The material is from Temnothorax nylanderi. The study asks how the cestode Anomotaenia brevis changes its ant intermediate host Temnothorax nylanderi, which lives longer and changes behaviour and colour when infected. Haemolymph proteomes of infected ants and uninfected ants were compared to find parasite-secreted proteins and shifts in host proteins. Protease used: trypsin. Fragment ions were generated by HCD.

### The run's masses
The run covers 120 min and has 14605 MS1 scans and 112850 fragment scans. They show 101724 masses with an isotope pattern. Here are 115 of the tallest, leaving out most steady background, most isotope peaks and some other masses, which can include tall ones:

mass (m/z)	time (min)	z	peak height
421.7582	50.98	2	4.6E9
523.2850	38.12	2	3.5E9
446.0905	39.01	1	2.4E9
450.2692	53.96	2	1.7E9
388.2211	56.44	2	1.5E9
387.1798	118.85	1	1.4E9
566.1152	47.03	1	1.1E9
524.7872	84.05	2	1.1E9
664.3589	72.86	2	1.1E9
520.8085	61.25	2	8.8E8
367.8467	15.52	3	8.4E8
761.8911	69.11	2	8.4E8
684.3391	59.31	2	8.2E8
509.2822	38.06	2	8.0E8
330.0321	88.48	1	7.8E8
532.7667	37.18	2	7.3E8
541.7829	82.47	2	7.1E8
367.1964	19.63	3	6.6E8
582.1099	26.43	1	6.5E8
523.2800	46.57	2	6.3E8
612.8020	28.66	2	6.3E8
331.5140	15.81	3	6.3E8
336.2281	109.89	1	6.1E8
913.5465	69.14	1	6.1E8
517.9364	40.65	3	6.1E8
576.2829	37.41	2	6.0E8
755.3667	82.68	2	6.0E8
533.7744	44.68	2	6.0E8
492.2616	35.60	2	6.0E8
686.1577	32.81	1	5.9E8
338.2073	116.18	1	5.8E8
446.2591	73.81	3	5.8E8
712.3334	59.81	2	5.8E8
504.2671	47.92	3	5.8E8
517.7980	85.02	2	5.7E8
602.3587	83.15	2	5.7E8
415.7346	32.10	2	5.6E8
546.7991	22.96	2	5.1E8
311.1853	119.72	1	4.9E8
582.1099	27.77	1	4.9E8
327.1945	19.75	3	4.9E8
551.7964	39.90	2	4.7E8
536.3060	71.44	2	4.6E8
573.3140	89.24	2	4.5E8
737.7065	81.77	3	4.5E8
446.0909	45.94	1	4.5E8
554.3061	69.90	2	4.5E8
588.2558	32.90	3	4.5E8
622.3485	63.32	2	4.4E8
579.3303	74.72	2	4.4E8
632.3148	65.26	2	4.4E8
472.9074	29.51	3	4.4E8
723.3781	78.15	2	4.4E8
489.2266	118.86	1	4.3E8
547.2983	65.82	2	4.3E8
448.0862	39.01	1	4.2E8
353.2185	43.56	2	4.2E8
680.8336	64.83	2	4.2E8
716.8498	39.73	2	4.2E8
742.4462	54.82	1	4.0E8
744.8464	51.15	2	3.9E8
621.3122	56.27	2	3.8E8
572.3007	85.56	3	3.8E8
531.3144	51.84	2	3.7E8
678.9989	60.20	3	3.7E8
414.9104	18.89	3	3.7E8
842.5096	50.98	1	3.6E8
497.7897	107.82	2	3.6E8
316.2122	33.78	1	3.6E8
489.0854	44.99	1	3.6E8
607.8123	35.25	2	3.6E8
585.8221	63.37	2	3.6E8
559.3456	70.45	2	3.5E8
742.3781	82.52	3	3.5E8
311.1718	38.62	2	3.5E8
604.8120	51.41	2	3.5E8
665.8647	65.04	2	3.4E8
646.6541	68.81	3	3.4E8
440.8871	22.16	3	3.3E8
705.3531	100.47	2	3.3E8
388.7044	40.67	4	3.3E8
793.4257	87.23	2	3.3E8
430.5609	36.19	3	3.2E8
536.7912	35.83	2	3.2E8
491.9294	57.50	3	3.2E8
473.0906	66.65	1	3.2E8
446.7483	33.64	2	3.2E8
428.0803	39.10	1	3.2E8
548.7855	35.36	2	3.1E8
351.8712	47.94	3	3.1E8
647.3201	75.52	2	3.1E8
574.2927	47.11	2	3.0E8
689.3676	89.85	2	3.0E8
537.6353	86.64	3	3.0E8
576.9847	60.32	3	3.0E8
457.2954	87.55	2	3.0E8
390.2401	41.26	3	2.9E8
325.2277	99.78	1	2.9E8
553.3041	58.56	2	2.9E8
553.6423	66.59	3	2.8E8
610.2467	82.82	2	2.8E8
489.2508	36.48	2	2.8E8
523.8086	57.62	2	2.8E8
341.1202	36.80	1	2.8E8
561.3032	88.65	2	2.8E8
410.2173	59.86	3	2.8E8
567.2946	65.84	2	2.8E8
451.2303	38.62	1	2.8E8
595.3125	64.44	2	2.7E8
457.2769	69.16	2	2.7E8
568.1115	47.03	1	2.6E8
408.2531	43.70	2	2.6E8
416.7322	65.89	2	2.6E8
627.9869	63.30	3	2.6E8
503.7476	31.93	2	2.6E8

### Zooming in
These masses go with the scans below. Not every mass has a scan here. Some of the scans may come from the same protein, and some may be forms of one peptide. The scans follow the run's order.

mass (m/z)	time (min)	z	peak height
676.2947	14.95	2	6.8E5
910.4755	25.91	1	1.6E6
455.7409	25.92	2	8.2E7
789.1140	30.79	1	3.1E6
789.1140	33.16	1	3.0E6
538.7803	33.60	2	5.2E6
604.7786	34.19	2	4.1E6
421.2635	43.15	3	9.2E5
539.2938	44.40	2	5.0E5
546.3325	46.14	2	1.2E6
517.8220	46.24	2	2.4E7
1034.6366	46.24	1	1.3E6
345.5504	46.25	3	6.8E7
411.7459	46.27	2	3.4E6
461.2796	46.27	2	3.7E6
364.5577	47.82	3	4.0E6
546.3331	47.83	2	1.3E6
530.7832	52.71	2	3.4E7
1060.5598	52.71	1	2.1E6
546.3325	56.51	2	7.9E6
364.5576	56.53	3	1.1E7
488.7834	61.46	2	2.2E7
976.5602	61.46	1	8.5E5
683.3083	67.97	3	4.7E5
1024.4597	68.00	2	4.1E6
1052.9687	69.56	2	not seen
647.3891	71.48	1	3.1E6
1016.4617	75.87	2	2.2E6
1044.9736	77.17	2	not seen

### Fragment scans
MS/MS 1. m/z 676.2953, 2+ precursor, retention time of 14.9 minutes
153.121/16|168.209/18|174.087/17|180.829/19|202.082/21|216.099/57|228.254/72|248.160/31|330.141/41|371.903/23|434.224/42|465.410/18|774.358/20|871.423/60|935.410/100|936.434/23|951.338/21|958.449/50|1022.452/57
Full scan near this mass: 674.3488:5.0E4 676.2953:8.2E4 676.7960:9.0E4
Peptide call: NSQSPQM[Oxidation]EGETK (prob. 90%)
Protein: Vitellogenin (DBV15_01195, A0A4S2JB42, Temnothorax longispinosus)
Annotation:
935.410 → y8
216.099 → SQ internal
1022.452 → y9
958.449 → y9-CH4SO
434.224 → y4
330.141 → b3
248.160 → y2
202.082 → b2
774.358 → y7-CH4SO
174.087 → a2

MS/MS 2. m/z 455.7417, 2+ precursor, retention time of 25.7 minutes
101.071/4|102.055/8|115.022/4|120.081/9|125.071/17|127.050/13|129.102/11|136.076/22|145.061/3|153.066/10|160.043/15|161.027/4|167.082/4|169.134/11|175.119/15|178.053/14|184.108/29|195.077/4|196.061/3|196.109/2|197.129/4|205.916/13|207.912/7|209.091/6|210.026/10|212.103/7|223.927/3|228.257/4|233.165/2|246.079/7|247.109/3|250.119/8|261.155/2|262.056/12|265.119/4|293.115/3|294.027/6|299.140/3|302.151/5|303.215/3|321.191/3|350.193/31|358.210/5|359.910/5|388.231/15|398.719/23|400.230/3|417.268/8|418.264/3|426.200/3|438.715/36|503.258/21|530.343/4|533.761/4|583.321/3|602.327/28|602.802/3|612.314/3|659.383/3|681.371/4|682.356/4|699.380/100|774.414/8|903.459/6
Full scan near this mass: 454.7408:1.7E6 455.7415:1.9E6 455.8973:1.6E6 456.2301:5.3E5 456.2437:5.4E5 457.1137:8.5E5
Peptide call: NPPVDNVR (prob. 99%)
Protein: Vitellogenin (DBV15_01195, A0A4S2JB42, Temnothorax longispinosus)
Annotation:
699.380 → y6
350.193 → y6 2+
184.108 → a2
602.327 → y5
398.719 → y7 2+
503.258 → y4
175.119 → y1
388.231 → y3
169.134 → PV-CO internal
212.103 → b2
681.371 → y6-H2O
197.129 → PV internal
195.077 → b2-NH3
682.356 → y6-NH3
426.200 → PVDN internal

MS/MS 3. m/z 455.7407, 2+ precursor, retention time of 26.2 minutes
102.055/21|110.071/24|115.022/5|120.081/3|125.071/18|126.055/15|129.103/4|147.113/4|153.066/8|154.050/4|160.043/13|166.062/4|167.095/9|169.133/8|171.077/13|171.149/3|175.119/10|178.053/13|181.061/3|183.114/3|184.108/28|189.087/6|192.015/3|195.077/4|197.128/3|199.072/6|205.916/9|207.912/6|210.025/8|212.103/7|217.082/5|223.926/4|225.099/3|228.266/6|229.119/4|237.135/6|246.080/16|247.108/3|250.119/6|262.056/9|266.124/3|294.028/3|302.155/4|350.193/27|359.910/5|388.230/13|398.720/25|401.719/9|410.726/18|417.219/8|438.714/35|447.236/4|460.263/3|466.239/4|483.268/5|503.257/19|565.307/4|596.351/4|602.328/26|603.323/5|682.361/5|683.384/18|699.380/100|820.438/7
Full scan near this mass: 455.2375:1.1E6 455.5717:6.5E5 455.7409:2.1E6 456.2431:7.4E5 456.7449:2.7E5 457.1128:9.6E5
Same precursor as scan 2. The peaks in common include scan 2's b2, y1, y3, y4, y5, y6, y6 2+ and y7 2+.
Peptide call: NPPVDNVR (prob. 99%)
Protein: Vitellogenin (DBV15_01195, A0A4S2JB42, Temnothorax longispinosus)
Annotation:
699.380 → y6
184.108 → a2
350.193 → y6 2+
602.328 → y5
398.720 → y7 2+
503.257 → y4
388.230 → y3
175.119 → y1
212.103 → b2
195.077 → b2-NH3

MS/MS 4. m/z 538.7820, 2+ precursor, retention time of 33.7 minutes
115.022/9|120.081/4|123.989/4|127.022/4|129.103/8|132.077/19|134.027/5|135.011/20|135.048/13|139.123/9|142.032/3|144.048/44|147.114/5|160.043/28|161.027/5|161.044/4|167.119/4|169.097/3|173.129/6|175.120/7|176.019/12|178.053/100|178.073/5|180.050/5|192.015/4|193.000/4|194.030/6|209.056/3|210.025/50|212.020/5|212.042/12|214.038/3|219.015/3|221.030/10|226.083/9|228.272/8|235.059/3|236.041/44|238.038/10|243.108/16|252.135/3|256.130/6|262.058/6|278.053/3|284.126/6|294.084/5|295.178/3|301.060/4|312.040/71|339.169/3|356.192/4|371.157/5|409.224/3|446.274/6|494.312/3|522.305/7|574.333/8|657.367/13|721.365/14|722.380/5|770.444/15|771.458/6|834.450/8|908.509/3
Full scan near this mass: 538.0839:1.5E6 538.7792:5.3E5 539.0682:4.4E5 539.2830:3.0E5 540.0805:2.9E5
Peptide call: NQIM[Oxidation]QSLAR (prob. 90%)
Protein: Vitellogenin (DBV15_01195, A0A4S2JB42, Temnothorax longispinosus)
Annotation:
243.108 → b2
721.365 → y6
657.367 → y6-CH4SO
226.083 → b2-NH3
834.450 → y7
574.333 → y5
175.120 → y1
446.274 → y4
356.192 → b3
339.169 → b3-NH3

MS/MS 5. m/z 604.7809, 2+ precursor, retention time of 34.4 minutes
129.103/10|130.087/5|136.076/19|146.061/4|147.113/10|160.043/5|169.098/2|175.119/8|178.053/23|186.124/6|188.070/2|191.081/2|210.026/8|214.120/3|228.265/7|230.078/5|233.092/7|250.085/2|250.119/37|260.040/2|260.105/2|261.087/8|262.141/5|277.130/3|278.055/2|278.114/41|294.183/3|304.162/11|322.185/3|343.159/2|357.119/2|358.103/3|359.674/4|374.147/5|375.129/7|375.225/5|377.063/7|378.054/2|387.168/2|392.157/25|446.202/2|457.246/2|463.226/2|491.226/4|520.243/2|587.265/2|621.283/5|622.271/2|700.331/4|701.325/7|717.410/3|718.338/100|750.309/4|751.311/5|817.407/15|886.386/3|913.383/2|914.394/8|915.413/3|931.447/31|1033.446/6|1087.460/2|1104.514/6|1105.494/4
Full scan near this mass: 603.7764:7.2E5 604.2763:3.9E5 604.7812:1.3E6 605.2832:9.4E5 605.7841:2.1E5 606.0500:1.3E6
Peptide call: NYNVPTSEER (prob. 99%)
Protein: Vitellogenin (DBV15_01195, A0A4S2JB42, Temnothorax longispinosus)
Annotation:
718.338 → y6
278.114 → b2
250.119 → a2
931.447 → y8
392.157 → b3
136.076 → immonium Y
817.407 → y7
304.162 → y2
261.087 → b2-NH3
175.119 → y1
375.129 → b3-NH3
186.124 → NV-CO internal
621.283 → y5
374.147 → b3-H2O
491.226 → b4
700.331 → y6-H2O
359.674 → y6 2+
214.120 → NV internal
260.105 → b2-H2O

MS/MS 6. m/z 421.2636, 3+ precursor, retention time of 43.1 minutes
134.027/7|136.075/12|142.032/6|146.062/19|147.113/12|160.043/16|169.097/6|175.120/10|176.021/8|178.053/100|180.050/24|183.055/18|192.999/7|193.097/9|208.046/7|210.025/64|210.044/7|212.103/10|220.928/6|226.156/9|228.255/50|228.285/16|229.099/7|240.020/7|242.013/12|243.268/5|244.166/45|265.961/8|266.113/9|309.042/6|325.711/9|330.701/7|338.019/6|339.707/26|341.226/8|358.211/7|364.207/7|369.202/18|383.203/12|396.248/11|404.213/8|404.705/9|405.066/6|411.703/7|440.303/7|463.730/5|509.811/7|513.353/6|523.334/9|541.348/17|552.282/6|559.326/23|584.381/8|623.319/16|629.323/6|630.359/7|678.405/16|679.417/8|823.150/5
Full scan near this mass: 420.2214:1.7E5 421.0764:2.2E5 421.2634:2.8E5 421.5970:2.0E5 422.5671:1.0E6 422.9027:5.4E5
Peptide call: ARLVTHLLNPK (prob. 99%)
Protein: Vitellogenin (DBV15_01195, A0A4S2JB42, Temnothorax longispinosus)
Annotation:
244.166 → y2
339.707 → b6 2+
541.348 → b5
678.405 → b6
147.113 → y1
396.248 → b7 2+
523.334 → b5-H2O
226.156 → y2-H2O
584.381 → y5
341.226 → b3
330.701 → b6-H2O 2+
509.811 → b9 2+
440.303 → b4
358.211 → y3
513.353 → a5

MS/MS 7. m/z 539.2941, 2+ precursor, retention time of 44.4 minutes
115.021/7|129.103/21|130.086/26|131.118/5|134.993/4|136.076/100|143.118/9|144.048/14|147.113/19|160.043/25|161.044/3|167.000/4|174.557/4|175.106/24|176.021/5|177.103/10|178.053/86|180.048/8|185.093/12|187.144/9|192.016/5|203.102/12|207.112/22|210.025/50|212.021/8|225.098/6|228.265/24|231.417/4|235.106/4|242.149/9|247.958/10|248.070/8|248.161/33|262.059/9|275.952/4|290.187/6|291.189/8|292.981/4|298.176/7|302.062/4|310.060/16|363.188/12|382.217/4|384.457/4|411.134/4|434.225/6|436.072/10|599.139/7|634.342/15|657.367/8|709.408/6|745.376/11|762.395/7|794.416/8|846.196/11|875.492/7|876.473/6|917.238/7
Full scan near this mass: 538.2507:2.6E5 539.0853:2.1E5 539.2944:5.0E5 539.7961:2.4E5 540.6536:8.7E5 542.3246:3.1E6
Peptide call: TTLQSLAN[Deamidated]TK (prob. 99%)
Protein: Vitellogenin (DBV15_01195, A0A4S2JB42, Temnothorax longispinosus)
Annotation:
248.161 → y2
130.086 → y1-NH3
175.106 → a2
129.103 → y1-H2O
147.113 → y1
634.342 → y6
185.093 → b2-H2O
363.188 → y3
203.102 → b2
745.376 → y7-NH3
762.395 → y7
875.492 → y8
298.176 → b3-H2O
434.225 → y4

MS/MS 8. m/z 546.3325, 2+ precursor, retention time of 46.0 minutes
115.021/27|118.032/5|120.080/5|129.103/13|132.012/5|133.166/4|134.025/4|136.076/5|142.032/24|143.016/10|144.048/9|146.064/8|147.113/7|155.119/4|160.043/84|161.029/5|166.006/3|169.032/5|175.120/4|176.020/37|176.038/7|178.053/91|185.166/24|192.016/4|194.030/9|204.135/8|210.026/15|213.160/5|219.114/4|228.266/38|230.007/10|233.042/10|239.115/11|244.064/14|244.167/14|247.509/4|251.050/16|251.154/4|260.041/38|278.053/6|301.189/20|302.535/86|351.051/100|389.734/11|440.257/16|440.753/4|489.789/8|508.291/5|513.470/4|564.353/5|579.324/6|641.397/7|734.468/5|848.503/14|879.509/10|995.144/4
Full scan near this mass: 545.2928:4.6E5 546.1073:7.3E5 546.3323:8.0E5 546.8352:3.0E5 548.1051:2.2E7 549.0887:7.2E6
Peptide call: LVTH[Carbamidomethyl]LLNPK (prob. 25%)
Protein: Vitellogenin (DBV15_01195, A0A4S2JB42, Temnothorax longispinosus), if the peptide is right
Annotation:
185.166 → a2
440.257 → y7 2+
244.167 → y2
848.503 → b7
129.103 → y1-H2O
389.734 → y6 2+
879.509 → y7
489.789 → y8 2+
147.113 → y1
508.291 → b4
213.160 → b2

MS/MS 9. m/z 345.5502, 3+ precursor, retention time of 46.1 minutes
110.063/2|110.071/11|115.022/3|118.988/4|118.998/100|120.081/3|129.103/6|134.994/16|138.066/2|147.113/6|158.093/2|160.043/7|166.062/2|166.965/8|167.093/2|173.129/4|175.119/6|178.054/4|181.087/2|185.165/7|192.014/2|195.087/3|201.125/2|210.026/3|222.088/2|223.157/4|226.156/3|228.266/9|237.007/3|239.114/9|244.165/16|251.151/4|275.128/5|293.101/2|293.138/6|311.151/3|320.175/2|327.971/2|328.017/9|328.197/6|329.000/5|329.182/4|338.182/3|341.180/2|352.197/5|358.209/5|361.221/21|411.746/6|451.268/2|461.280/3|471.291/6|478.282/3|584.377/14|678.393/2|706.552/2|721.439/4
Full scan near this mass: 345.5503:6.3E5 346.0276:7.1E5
Relative to scan 6, the neutral mass is about 227.14 Da lighter. Recurring here: scan 6's y1, y2, y3 and y5. Moved by the same mass: that scan's b6 to 451.268 (b4 here).
Peptide call: LVTHLLNPK (prob. 99%)
Protein: Vitellogenin (DBV15_01195, A0A4S2JB42, Temnothorax longispinosus)
Annotation:
361.221 → y6 2+
244.165 → y2
584.377 → y5
110.071 → immonium H
185.165 → a2
129.103 → y1-H2O
147.113 → y1
471.291 → y4
411.746 → y7 2+
358.209 → y3
352.197 → THL internal
721.439 → y6
226.156 → y2-H2O
461.280 → y8 2+
338.182 → VTH internal
451.268 → b4
341.180 → y3-NH3

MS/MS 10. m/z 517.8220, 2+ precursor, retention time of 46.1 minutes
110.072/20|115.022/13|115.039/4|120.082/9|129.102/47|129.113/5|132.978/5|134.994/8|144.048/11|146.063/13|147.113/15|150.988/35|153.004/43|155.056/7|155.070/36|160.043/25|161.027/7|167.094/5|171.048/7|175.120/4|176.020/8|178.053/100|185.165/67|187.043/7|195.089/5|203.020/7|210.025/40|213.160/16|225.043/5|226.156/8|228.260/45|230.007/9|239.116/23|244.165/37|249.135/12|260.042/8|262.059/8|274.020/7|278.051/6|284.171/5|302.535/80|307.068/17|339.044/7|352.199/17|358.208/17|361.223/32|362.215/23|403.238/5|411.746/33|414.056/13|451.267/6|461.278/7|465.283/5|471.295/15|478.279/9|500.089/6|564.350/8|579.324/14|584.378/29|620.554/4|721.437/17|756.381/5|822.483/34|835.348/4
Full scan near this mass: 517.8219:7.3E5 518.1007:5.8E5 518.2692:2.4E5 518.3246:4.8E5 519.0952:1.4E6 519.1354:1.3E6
The same neutral mass as scan 9, in a different charge state and at about the same time. Recurring here: that scan's y2, y3, y4, y5, y6, y6 2+, y7 2+ and y8 2+.
Peptide call: LVTHLLNPK (prob. 99%)
Protein: Vitellogenin (DBV15_01195, A0A4S2JB42, Temnothorax longispinosus)
Annotation:
185.165 → a2
129.102 → y1-H2O
244.165 → y2
822.483 → y7
411.746 → y7 2+
361.223 → y6 2+
584.378 → y5
110.072 → immonium H
721.437 → y6
352.199 → THL internal
358.208 → y3
213.160 → b2
471.295 → y4
147.113 → y1
478.279 → HLLN internal
226.156 → y2-H2O
564.350 → b5
461.278 → y8 2+
451.267 → b4
403.238 → y7-NH3 2+
465.283 → THLL internal

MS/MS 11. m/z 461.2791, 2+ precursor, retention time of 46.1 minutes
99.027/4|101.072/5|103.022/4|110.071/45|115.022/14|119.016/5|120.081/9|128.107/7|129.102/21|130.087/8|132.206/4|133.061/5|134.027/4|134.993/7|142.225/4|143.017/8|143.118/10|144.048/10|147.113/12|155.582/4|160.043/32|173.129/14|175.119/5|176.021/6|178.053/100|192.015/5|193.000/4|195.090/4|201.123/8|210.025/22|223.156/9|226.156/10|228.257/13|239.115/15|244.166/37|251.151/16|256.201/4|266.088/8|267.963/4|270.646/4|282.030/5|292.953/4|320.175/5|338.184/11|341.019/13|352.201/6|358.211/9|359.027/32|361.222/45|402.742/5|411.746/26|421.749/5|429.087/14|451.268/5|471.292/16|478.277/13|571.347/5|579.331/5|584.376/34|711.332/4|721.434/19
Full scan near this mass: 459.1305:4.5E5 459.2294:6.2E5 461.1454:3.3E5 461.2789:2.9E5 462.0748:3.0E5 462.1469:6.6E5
Against scan 9, this peptide measures about 113.09 Da lighter. The two peak together, so the shorter may have broken off the longer in the ion source. Shared peaks include scan 9's y1, y2, y3, y4, y5, y6, y6 2+ and y7 2+. Moved by the same mass: that scan's b4 to 338.184 (b3 here).
Peptide call: VTHLLNPK (prob. 99%)
Protein: Vitellogenin (DBV15_01195, A0A4S2JB42, Temnothorax longispinosus)
Annotation:
110.071 → immonium H
361.222 → y6 2+
244.166 → y2
584.376 → y5
411.746 → y7 2+
129.102 → y1-H2O
721.434 → y6
471.292 → y4
173.129 → a2
478.277 → HLLN internal
147.113 → y1
338.184 → b3
226.156 → y2-H2O
358.211 → y3
201.123 → b2
130.087 → y1-NH3
352.201 → THL internal
451.268 → b4
320.175 → b3-H2O
402.742 → y7-H2O 2+

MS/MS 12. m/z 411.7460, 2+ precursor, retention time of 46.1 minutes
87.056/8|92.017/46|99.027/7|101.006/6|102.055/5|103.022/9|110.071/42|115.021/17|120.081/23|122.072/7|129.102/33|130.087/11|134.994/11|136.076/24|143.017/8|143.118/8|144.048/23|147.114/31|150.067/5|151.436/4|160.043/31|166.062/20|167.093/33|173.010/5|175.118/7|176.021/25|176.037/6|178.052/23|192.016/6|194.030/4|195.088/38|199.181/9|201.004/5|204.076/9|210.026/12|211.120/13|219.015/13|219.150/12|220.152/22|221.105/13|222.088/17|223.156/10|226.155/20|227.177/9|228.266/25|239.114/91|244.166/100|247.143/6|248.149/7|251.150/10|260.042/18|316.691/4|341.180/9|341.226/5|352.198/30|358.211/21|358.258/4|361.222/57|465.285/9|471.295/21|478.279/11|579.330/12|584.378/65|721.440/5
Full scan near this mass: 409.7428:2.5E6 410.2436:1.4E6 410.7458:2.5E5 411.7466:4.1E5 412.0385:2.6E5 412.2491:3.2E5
Relative to scan 11, this peptide measures about 99.07 Da lighter. The two peak together, so the shorter may have broken off the longer in the ion source. The peaks in common include that scan's y1, y2, y3, y4, y5, y6 and y6 2+. Shifted by that mass: that scan's b3 to 239.114 (b2 here), b4 to 352.198 (b3 here).
Peptide call: THLLNPK (prob. 99%)
Protein: Vitellogenin (DBV15_01195, A0A4S2JB42, Temnothorax longispinosus)
Annotation:
244.166 → y2
239.114 → b2
584.378 → y5
361.222 → y6 2+
110.071 → immonium H
129.102 → y1-H2O
147.114 → y1
352.198 → b3
358.211 → y3
471.295 → y4
226.155 → y2-H2O
211.120 → a2
221.105 → b2-H2O
579.330 → b5
130.087 → y1-NH3
478.279 → HLLN internal
223.156 → HL-CO internal
251.150 → HL internal
465.285 → b4
227.177 → LL internal
199.181 → LL-CO internal
341.180 → y3-NH3
87.056 → immonium N
721.440 → y6

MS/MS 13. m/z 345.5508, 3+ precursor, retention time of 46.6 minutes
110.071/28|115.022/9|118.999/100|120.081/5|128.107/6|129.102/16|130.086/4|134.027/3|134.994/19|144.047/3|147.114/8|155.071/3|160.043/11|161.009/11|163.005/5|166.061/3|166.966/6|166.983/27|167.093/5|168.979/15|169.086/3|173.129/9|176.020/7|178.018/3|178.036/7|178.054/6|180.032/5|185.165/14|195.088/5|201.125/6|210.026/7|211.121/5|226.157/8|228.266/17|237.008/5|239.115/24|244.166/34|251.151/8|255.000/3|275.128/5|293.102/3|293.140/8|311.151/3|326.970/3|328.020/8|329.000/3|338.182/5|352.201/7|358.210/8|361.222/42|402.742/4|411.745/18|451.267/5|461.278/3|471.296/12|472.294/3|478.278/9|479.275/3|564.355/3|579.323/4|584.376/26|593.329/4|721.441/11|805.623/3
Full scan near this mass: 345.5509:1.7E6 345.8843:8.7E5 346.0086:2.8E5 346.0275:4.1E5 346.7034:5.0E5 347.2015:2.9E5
Same neutral mass as scan 10, in a different charge state and at about the same time. Shared peaks include scan 10's y2, y3, y4, y5, y6, y6 2+, y7 2+ and y8 2+.
Peptide call: LVTHLLNPK (prob. 99%)
Protein: Vitellogenin (DBV15_01195, A0A4S2JB42, Temnothorax longispinosus)
Annotation:
361.222 → y6 2+
244.166 → y2
110.071 → immonium H
584.376 → y5
411.745 → y7 2+
129.102 → y1-H2O
185.165 → a2
471.296 → y4
721.441 → y6
478.278 → HLLN internal
147.114 → y1
226.157 → y2-H2O
358.210 → y3
352.201 → THL internal
451.267 → b4
338.182 → VTH internal
130.086 → y1-NH3
402.742 → y7-H2O 2+
564.355 → b5
461.278 → y8 2+

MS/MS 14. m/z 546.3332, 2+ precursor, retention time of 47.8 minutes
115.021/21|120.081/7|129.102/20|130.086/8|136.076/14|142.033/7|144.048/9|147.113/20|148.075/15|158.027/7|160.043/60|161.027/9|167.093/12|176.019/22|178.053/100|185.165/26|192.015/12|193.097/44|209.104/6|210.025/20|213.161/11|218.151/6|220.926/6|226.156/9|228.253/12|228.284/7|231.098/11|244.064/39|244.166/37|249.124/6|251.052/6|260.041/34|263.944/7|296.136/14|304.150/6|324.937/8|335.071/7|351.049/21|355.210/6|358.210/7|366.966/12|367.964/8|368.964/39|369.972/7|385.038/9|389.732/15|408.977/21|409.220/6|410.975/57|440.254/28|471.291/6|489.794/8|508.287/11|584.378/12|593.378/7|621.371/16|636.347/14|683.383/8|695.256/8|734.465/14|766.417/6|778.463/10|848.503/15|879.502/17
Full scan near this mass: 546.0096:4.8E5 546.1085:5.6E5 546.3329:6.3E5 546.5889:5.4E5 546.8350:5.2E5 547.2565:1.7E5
Against scan 13, the neutral mass is about 57.02 Da heavier. The peaks in common include scan 13's y1, y2, y3, y4 and y5. Moved by the same mass, divided by the ion's charge: scan 13's b4 to 508.287, b5 to 621.371, y6 to 778.463, y6 2+ to 389.732, y7 2+ to 440.254.
Peptide call: LVTH[Carbamidomethyl]LLNPK (prob. 90%)
Protein: Vitellogenin (DBV15_01195, A0A4S2JB42, Temnothorax longispinosus)
Annotation:
244.166 → y2
440.254 → y7 2+
185.165 → a2
129.102 → y1-H2O
147.113 → y1
879.502 → y7
621.371 → b5
848.503 → b7
389.732 → y6 2+
734.465 → b6
584.378 → y5
213.161 → b2
508.287 → b4
778.463 → y6
226.156 → y2-H2O
130.086 → y1-NH3
489.794 → y8 2+
358.210 → y3
593.378 → a5
409.220 → TH[Carbamidomethyl]L internal
471.291 → y4

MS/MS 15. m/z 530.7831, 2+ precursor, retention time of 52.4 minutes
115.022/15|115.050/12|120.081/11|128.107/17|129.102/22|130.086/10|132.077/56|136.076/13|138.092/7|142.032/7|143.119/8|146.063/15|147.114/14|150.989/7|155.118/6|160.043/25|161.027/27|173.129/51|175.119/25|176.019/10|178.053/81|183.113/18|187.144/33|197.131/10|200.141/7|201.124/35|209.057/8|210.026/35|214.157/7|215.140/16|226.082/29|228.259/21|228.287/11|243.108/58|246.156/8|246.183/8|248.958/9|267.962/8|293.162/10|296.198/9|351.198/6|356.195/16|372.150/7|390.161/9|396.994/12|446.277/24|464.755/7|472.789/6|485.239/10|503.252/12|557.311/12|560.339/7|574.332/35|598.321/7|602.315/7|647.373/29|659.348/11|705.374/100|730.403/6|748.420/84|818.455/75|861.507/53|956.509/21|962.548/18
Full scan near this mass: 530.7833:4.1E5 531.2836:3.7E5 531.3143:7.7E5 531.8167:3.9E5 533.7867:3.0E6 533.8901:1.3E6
Against scan 4, this peptide measures about 16.00 Da lighter. The peaks in common include that scan's b2, b3, y1, y4 and y5. Moved by the same mass: scan 4's y6 to 705.374, y7 to 818.455.
Peptide call: NQIMQSLAR (prob. 99%)
Protein: Vitellogenin (DBV15_01195, A0A4S2JB42, Temnothorax longispinosus)
Annotation:
705.374 → y6
818.455 → y7
243.108 → b2
574.332 → y5
226.082 → b2-NH3
175.119 → y1
446.277 → y4
356.195 → b3
557.311 → y5-NH3
246.156 → y2
464.755 → y8-H2O 2+

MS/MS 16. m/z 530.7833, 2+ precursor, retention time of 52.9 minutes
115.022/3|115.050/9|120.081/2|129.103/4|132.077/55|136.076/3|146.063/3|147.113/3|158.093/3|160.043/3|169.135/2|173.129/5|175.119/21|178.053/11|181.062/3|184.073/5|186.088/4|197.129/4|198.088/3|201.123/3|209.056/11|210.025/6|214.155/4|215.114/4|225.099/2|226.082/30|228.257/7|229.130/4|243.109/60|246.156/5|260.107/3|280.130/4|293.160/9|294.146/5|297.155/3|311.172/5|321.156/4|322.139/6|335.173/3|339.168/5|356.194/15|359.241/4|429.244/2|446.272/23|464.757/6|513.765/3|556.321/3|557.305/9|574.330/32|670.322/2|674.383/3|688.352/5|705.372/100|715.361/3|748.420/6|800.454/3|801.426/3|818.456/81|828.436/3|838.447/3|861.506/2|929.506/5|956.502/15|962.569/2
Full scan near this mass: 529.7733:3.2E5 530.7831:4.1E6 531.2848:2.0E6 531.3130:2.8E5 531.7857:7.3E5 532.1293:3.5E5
Same precursor as scan 15. Recurring here: scan 15's b2, b3, y1, y2, y4, y5, y6 and y7.
Peptide call: NQIMQSLAR (prob. 99%)
Protein: Vitellogenin (DBV15_01195, A0A4S2JB42, Temnothorax longispinosus)
Annotation:
705.372 → y6
818.456 → y7
243.109 → b2
574.330 → y5
226.082 → b2-NH3
446.272 → y4
175.119 → y1
356.194 → b3
557.305 → y5-NH3
464.757 → y8-H2O 2+
173.129 → SL-CO internal
246.156 → y2
339.168 → b3-NH3
215.114 → a2
229.130 → y2-NH3
359.241 → y3
260.107 → MQ internal
801.426 → y7-NH3
556.321 → y5-H2O
201.123 → SL internal
158.093 → y1-NH3
429.244 → y4-NH3
225.099 → b2-H2O

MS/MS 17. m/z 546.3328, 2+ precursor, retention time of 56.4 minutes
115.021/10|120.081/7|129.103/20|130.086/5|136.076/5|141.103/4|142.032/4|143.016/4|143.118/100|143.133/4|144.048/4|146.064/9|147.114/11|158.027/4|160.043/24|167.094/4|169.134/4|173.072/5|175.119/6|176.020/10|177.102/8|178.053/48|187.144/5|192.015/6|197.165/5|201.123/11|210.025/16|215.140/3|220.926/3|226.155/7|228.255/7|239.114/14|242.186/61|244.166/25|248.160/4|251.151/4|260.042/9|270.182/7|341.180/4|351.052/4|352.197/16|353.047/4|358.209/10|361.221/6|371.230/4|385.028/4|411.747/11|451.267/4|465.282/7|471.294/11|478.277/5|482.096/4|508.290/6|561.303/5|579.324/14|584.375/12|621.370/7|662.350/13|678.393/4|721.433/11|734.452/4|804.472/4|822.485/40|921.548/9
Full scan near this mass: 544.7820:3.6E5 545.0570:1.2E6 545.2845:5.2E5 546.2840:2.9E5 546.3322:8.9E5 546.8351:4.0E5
The same precursor as scan 14, but 9 min later. A modification may sit on another residue here, which would move the fragments between the two sites. Shared peaks include that scan's b4, b5, b6, y1, y2, y3, y4 and y5.
Peptide call: [Carbamidomethyl]-LVTHLLNPK (prob. 85%)
Protein: Vitellogenin (DBV15_01195, A0A4S2JB42, Temnothorax longispinosus)
Annotation:
143.118 → a1
242.186 → a2
822.485 → y7
244.166 → y2
129.103 → y1-H2O
352.197 → THL internal
239.114 → TH internal
584.375 → y5
201.123 → VT internal
147.114 → y1
721.433 → y6
471.294 → y4
411.747 → y7 2+
358.209 → y3
921.548 → y8
465.282 → THLL internal
270.182 → b2
226.155 → y2-H2O
621.370 → b5
361.221 → y6 2+
508.290 → b4
130.086 → y1-NH3
478.277 → HLLN internal
804.472 → y7-H2O
341.180 → y3-NH3
371.230 → b3
734.452 → b6
251.151 → HL internal
451.267 → VTHL internal

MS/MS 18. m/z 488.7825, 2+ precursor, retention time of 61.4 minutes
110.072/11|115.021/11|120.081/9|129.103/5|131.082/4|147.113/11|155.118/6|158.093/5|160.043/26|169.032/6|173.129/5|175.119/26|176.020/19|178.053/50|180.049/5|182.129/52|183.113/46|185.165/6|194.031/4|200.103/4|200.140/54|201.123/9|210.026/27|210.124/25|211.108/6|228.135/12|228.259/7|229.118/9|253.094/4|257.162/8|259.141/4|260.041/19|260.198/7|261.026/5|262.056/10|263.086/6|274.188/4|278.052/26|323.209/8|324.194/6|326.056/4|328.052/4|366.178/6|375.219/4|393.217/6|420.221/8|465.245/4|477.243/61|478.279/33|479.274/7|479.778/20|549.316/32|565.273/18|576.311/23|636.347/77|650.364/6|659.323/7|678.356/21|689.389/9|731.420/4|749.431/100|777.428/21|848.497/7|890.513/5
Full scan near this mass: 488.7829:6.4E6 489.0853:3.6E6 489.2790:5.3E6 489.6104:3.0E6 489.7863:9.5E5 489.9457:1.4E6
Peptide call: QVLSAGFVR (prob. 99%)
Protein: Vitellogenin (DBV15_01195, A0A4S2JB42, Temnothorax longispinosus)
Annotation:
749.431 → y7
636.347 → y6
200.140 → a2
183.113 → LS-H2O internal
478.279 → y4
549.316 → y5
175.119 → y1
210.124 → b2-H2O
479.778 → precursor-H2O 2+
228.135 → b2
201.123 → LS internal
120.081 → immonium F
257.162 → y2-NH3
323.209 → b3-H2O
848.497 → y8
211.108 → b2-NH3
324.194 → b3-NH3
173.129 → LS-CO internal
158.093 → y1-NH3
274.188 → y2
375.219 → y7 2+
731.420 → y7-H2O

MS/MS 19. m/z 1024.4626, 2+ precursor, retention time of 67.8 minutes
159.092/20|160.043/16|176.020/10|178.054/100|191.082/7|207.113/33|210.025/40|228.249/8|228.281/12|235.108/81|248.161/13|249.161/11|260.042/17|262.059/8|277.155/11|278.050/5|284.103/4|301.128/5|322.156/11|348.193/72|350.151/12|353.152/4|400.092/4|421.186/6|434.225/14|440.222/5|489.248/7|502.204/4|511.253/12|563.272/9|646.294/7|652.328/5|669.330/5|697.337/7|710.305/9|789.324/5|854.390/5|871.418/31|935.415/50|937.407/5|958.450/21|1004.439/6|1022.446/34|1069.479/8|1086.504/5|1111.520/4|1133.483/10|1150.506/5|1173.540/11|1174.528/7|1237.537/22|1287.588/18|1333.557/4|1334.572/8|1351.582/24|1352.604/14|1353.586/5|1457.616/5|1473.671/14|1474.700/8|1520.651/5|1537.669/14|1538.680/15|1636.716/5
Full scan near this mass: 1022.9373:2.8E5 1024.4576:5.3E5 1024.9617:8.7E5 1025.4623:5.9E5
Against scan 1, this peptide measures about 696.33 Da heavier. Recurring here: that scan's y2, y4, y8 and y9.
Peptide call: AYLYWNSQSPQM[Oxidation]EGETK (prob. 99%)
Protein: Vitellogenin (DBV15_01195, A0A4S2JB42, Temnothorax longispinosus)
Annotation:
235.108 → b2
348.193 → b3
935.415 → y8
1022.446 → y9
207.113 → a2
871.418 → y8-CH4SO
1351.582 → y12
1237.537 → y11
958.450 → y9-CH4SO
159.092 → immonium W
1287.588 → y12-CH4SO
1538.680 → y13 iso1
434.225 → y4
1537.669 → y13
1473.671 → y13-CH4SO
248.161 → y2
350.151 → YW internal
511.253 → b4
1173.540 → y11-CH4SO
249.161 → YL-CO internal
277.155 → YL internal
322.156 → YW-CO internal
1133.483 → y10-NH3
563.272 → y5
710.305 → y6
697.337 → b5
1004.439 → y9-H2O
1150.506 → y10
1086.504 → y10-CH4SO
301.128 → WN internal

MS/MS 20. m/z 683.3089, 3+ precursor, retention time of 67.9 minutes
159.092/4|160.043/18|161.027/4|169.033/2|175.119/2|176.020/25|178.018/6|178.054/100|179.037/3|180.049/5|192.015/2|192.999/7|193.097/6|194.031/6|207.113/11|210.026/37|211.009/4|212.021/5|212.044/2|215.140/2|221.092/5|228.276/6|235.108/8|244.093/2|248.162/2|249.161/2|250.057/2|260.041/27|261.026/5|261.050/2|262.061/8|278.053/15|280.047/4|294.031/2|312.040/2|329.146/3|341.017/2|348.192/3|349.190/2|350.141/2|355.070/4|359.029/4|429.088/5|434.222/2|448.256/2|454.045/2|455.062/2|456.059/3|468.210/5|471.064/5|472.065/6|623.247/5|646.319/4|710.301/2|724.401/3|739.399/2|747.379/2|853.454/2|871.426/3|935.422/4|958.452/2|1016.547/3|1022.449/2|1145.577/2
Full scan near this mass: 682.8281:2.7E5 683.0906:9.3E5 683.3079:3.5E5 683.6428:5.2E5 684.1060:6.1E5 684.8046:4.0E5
Same neutral mass as scan 19, at another charge and at about the same time. The peaks in common include that scan's b2, b3, y2, y4, y6, y8 and y9.
Peptide call: AYLYWNSQSPQM[Oxidation]EGETK (prob. 90%)
Protein: Vitellogenin (DBV15_01195, A0A4S2JB42, Temnothorax longispinosus)
Annotation:
207.113 → a2
235.108 → b2
468.210 → y8 2+
935.422 → y8
159.092 → immonium W
348.192 → b3
248.162 → y2
1022.449 → y9
958.452 → y9-CH4SO
710.301 → y6
434.222 → y4

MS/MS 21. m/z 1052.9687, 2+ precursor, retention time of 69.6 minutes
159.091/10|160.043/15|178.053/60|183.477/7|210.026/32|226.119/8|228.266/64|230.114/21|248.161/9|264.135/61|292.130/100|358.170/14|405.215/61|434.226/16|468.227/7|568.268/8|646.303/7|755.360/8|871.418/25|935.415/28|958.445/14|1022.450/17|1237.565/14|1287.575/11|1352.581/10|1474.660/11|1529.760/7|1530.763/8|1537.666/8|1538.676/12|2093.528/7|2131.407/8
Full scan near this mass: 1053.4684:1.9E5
Peptide call: [Carbamidomethyl]-AYLYWNSQSPQM[Oxidation]EGETK (prob. 40%)
Protein: Vitellogenin (DBV15_01195, A0A4S2JB42, Temnothorax longispinosus), if the peptide is right
Annotation:
292.130 → b2
264.135 → a2
405.215 → b3
935.415 → y8
871.418 → y8-CH4SO
1022.450 → y9
434.226 → y4
958.445 → y9-CH4SO
1538.676 → y13 iso1
159.091 → immonium W
248.161 → y2
1537.666 → y13
226.119 → PQ internal
646.303 → y6-CH4SO

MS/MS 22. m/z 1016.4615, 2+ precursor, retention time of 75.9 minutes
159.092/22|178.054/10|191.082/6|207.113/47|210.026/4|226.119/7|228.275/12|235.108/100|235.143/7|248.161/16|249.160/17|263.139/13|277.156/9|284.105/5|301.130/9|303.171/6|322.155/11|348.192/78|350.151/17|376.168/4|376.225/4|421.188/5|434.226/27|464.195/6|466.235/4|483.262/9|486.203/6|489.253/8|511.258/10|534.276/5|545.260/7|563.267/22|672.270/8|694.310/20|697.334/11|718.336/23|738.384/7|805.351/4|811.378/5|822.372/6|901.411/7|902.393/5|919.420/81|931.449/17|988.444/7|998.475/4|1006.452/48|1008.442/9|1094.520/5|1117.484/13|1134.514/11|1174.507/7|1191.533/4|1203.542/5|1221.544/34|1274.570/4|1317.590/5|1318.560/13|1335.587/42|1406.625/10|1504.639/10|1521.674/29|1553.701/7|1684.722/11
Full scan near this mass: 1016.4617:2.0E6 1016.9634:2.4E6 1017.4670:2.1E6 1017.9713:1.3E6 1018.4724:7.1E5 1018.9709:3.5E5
Compared with scan 20, this peptide measures about 16.00 Da lighter. Recurring here: scan 20's b2, b3, y2 and y4. Moved by the same mass: scan 20's y6 to 694.310, y8 to 919.420, y9 to 1006.452.
Peptide call: AYLYWNSQSPQMEGETK (prob. 99%)
Protein: Vitellogenin (DBV15_01195, A0A4S2JB42, Temnothorax longispinosus)
Annotation:
235.108 → b2
919.420 → y8
348.192 → b3
1006.452 → y9
207.113 → a2
1335.587 → y12
1221.544 → y11
1521.674 → y13
434.226 → y4
159.092 → immonium W
563.267 → y5
694.310 → y6
249.160 → YL-CO internal
350.151 → YW internal
248.161 → y2
1117.484 → y10-NH3
1318.560 → y12-NH3
1134.514 → y10
1684.722 → y14
322.155 → YW-CO internal
697.334 → b5
511.258 → b4
1504.639 → y13-NH3
277.156 → YL internal
301.130 → WN internal
483.262 → a4
672.270 → PQMEGE internal
988.444 → y9-H2O
901.411 → y8-H2O
226.119 → PQ internal
545.260 → y5-H2O
464.195 → YWN internal
486.203 → PQME internal
822.372 → y7
1203.542 → y11-H2O
902.393 → y8-NH3
811.378 → b6

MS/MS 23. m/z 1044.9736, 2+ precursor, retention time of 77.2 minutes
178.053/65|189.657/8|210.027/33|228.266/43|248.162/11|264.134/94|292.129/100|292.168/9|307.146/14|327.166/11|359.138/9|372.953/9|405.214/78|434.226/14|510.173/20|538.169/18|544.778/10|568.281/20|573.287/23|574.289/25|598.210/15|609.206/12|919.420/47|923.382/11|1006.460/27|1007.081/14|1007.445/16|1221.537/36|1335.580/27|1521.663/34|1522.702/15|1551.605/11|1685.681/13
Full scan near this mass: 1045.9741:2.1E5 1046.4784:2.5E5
Against scan 22, the neutral mass is about 57.02 Da heavier. Recurring here: that scan's y2, y4, y8, y9, y11, y12 and y13. Shifted by that mass: scan 22's b2 to 292.129, b3 to 405.214, b4 to 568.281.
Peptide call: [Carbamidomethyl]-AYLYWNSQSPQMEGETK (prob. 70%)
Protein: Vitellogenin (DBV15_01195, A0A4S2JB42, Temnothorax longispinosus), if the peptide is right
Annotation:
292.129 → b2
264.134 → a2
405.214 → b3
919.420 → y8
1221.537 → y11
1521.663 → y13
1335.580 → y12
1006.460 → y9
568.281 → b4
434.226 → y4
248.162 → y2

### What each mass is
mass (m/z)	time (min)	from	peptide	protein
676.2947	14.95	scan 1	NSQSPQM[Oxidation]EGETK	Vitellogenin (A0A4S2JB42)
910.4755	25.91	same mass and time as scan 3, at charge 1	NPPVDNVR	Vitellogenin (A0A4S2JB42)
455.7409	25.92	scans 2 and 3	NPPVDNVR	Vitellogenin (A0A4S2JB42)
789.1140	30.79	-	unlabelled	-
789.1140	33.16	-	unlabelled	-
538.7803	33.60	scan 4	NQIM[Oxidation]QSLAR	Vitellogenin (A0A4S2JB42)
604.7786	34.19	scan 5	NYNVPTSEER	Vitellogenin (A0A4S2JB42)
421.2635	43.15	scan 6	ARLVTHLLNPK	Vitellogenin (A0A4S2JB42)
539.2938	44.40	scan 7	TTLQSLAN[Deamidated]TK	Vitellogenin (A0A4S2JB42)
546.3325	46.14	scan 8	LVTH[Carbamidomethyl]LLNPK (only a guess)	Vitellogenin (A0A4S2JB42), if the peptide is right
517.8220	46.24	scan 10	LVTHLLNPK	Vitellogenin (A0A4S2JB42)
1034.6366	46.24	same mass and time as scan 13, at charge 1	LVTHLLNPK	Vitellogenin (A0A4S2JB42)
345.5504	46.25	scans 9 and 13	LVTHLLNPK	Vitellogenin (A0A4S2JB42)
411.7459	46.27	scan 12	THLLNPK	Vitellogenin (A0A4S2JB42)
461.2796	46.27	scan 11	VTHLLNPK	Vitellogenin (A0A4S2JB42)
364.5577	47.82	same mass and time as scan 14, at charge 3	LVTH[Carbamidomethyl]LLNPK	Vitellogenin (A0A4S2JB42)
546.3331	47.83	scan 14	LVTH[Carbamidomethyl]LLNPK	Vitellogenin (A0A4S2JB42)
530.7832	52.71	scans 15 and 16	NQIMQSLAR	Vitellogenin (A0A4S2JB42)
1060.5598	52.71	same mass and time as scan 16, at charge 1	NQIMQSLAR	Vitellogenin (A0A4S2JB42)
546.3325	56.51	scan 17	[Carbamidomethyl]-LVTHLLNPK	Vitellogenin (A0A4S2JB42)
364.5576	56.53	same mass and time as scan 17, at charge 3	[Carbamidomethyl]-LVTHLLNPK	Vitellogenin (A0A4S2JB42)
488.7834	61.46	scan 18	QVLSAGFVR	Vitellogenin (A0A4S2JB42)
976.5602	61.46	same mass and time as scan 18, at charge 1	QVLSAGFVR	Vitellogenin (A0A4S2JB42)
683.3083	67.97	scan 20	AYLYWNSQSPQM[Oxidation]EGETK	Vitellogenin (A0A4S2JB42)
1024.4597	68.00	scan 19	AYLYWNSQSPQM[Oxidation]EGETK	Vitellogenin (A0A4S2JB42)
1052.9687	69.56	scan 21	[Carbamidomethyl]-AYLYWNSQSPQM[Oxidation]EGETK (only a guess)	Vitellogenin (A0A4S2JB42), if the peptide is right
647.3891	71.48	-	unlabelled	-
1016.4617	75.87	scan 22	AYLYWNSQSPQMEGETK	Vitellogenin (A0A4S2JB42)
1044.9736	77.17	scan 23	[Carbamidomethyl]-AYLYWNSQSPQMEGETK (uncertain)	Vitellogenin (A0A4S2JB42), if the peptide is right

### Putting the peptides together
- Scans 1, 2, 3, 4, 5, 6, 7, 9, 10, 11, 12, 13, 14, 15, 16, 17, 18, 19, 20 and 22: 11 peptides of Vitellogenin (DBV15_01195, A0A4S2JB42, Temnothorax longispinosus). These scans cover residues 374-383, 394-404, 795-803, 816-834, 843-859 and 884-891 of its 4541 residues. Scans 8, 21 and 23 may belong here too.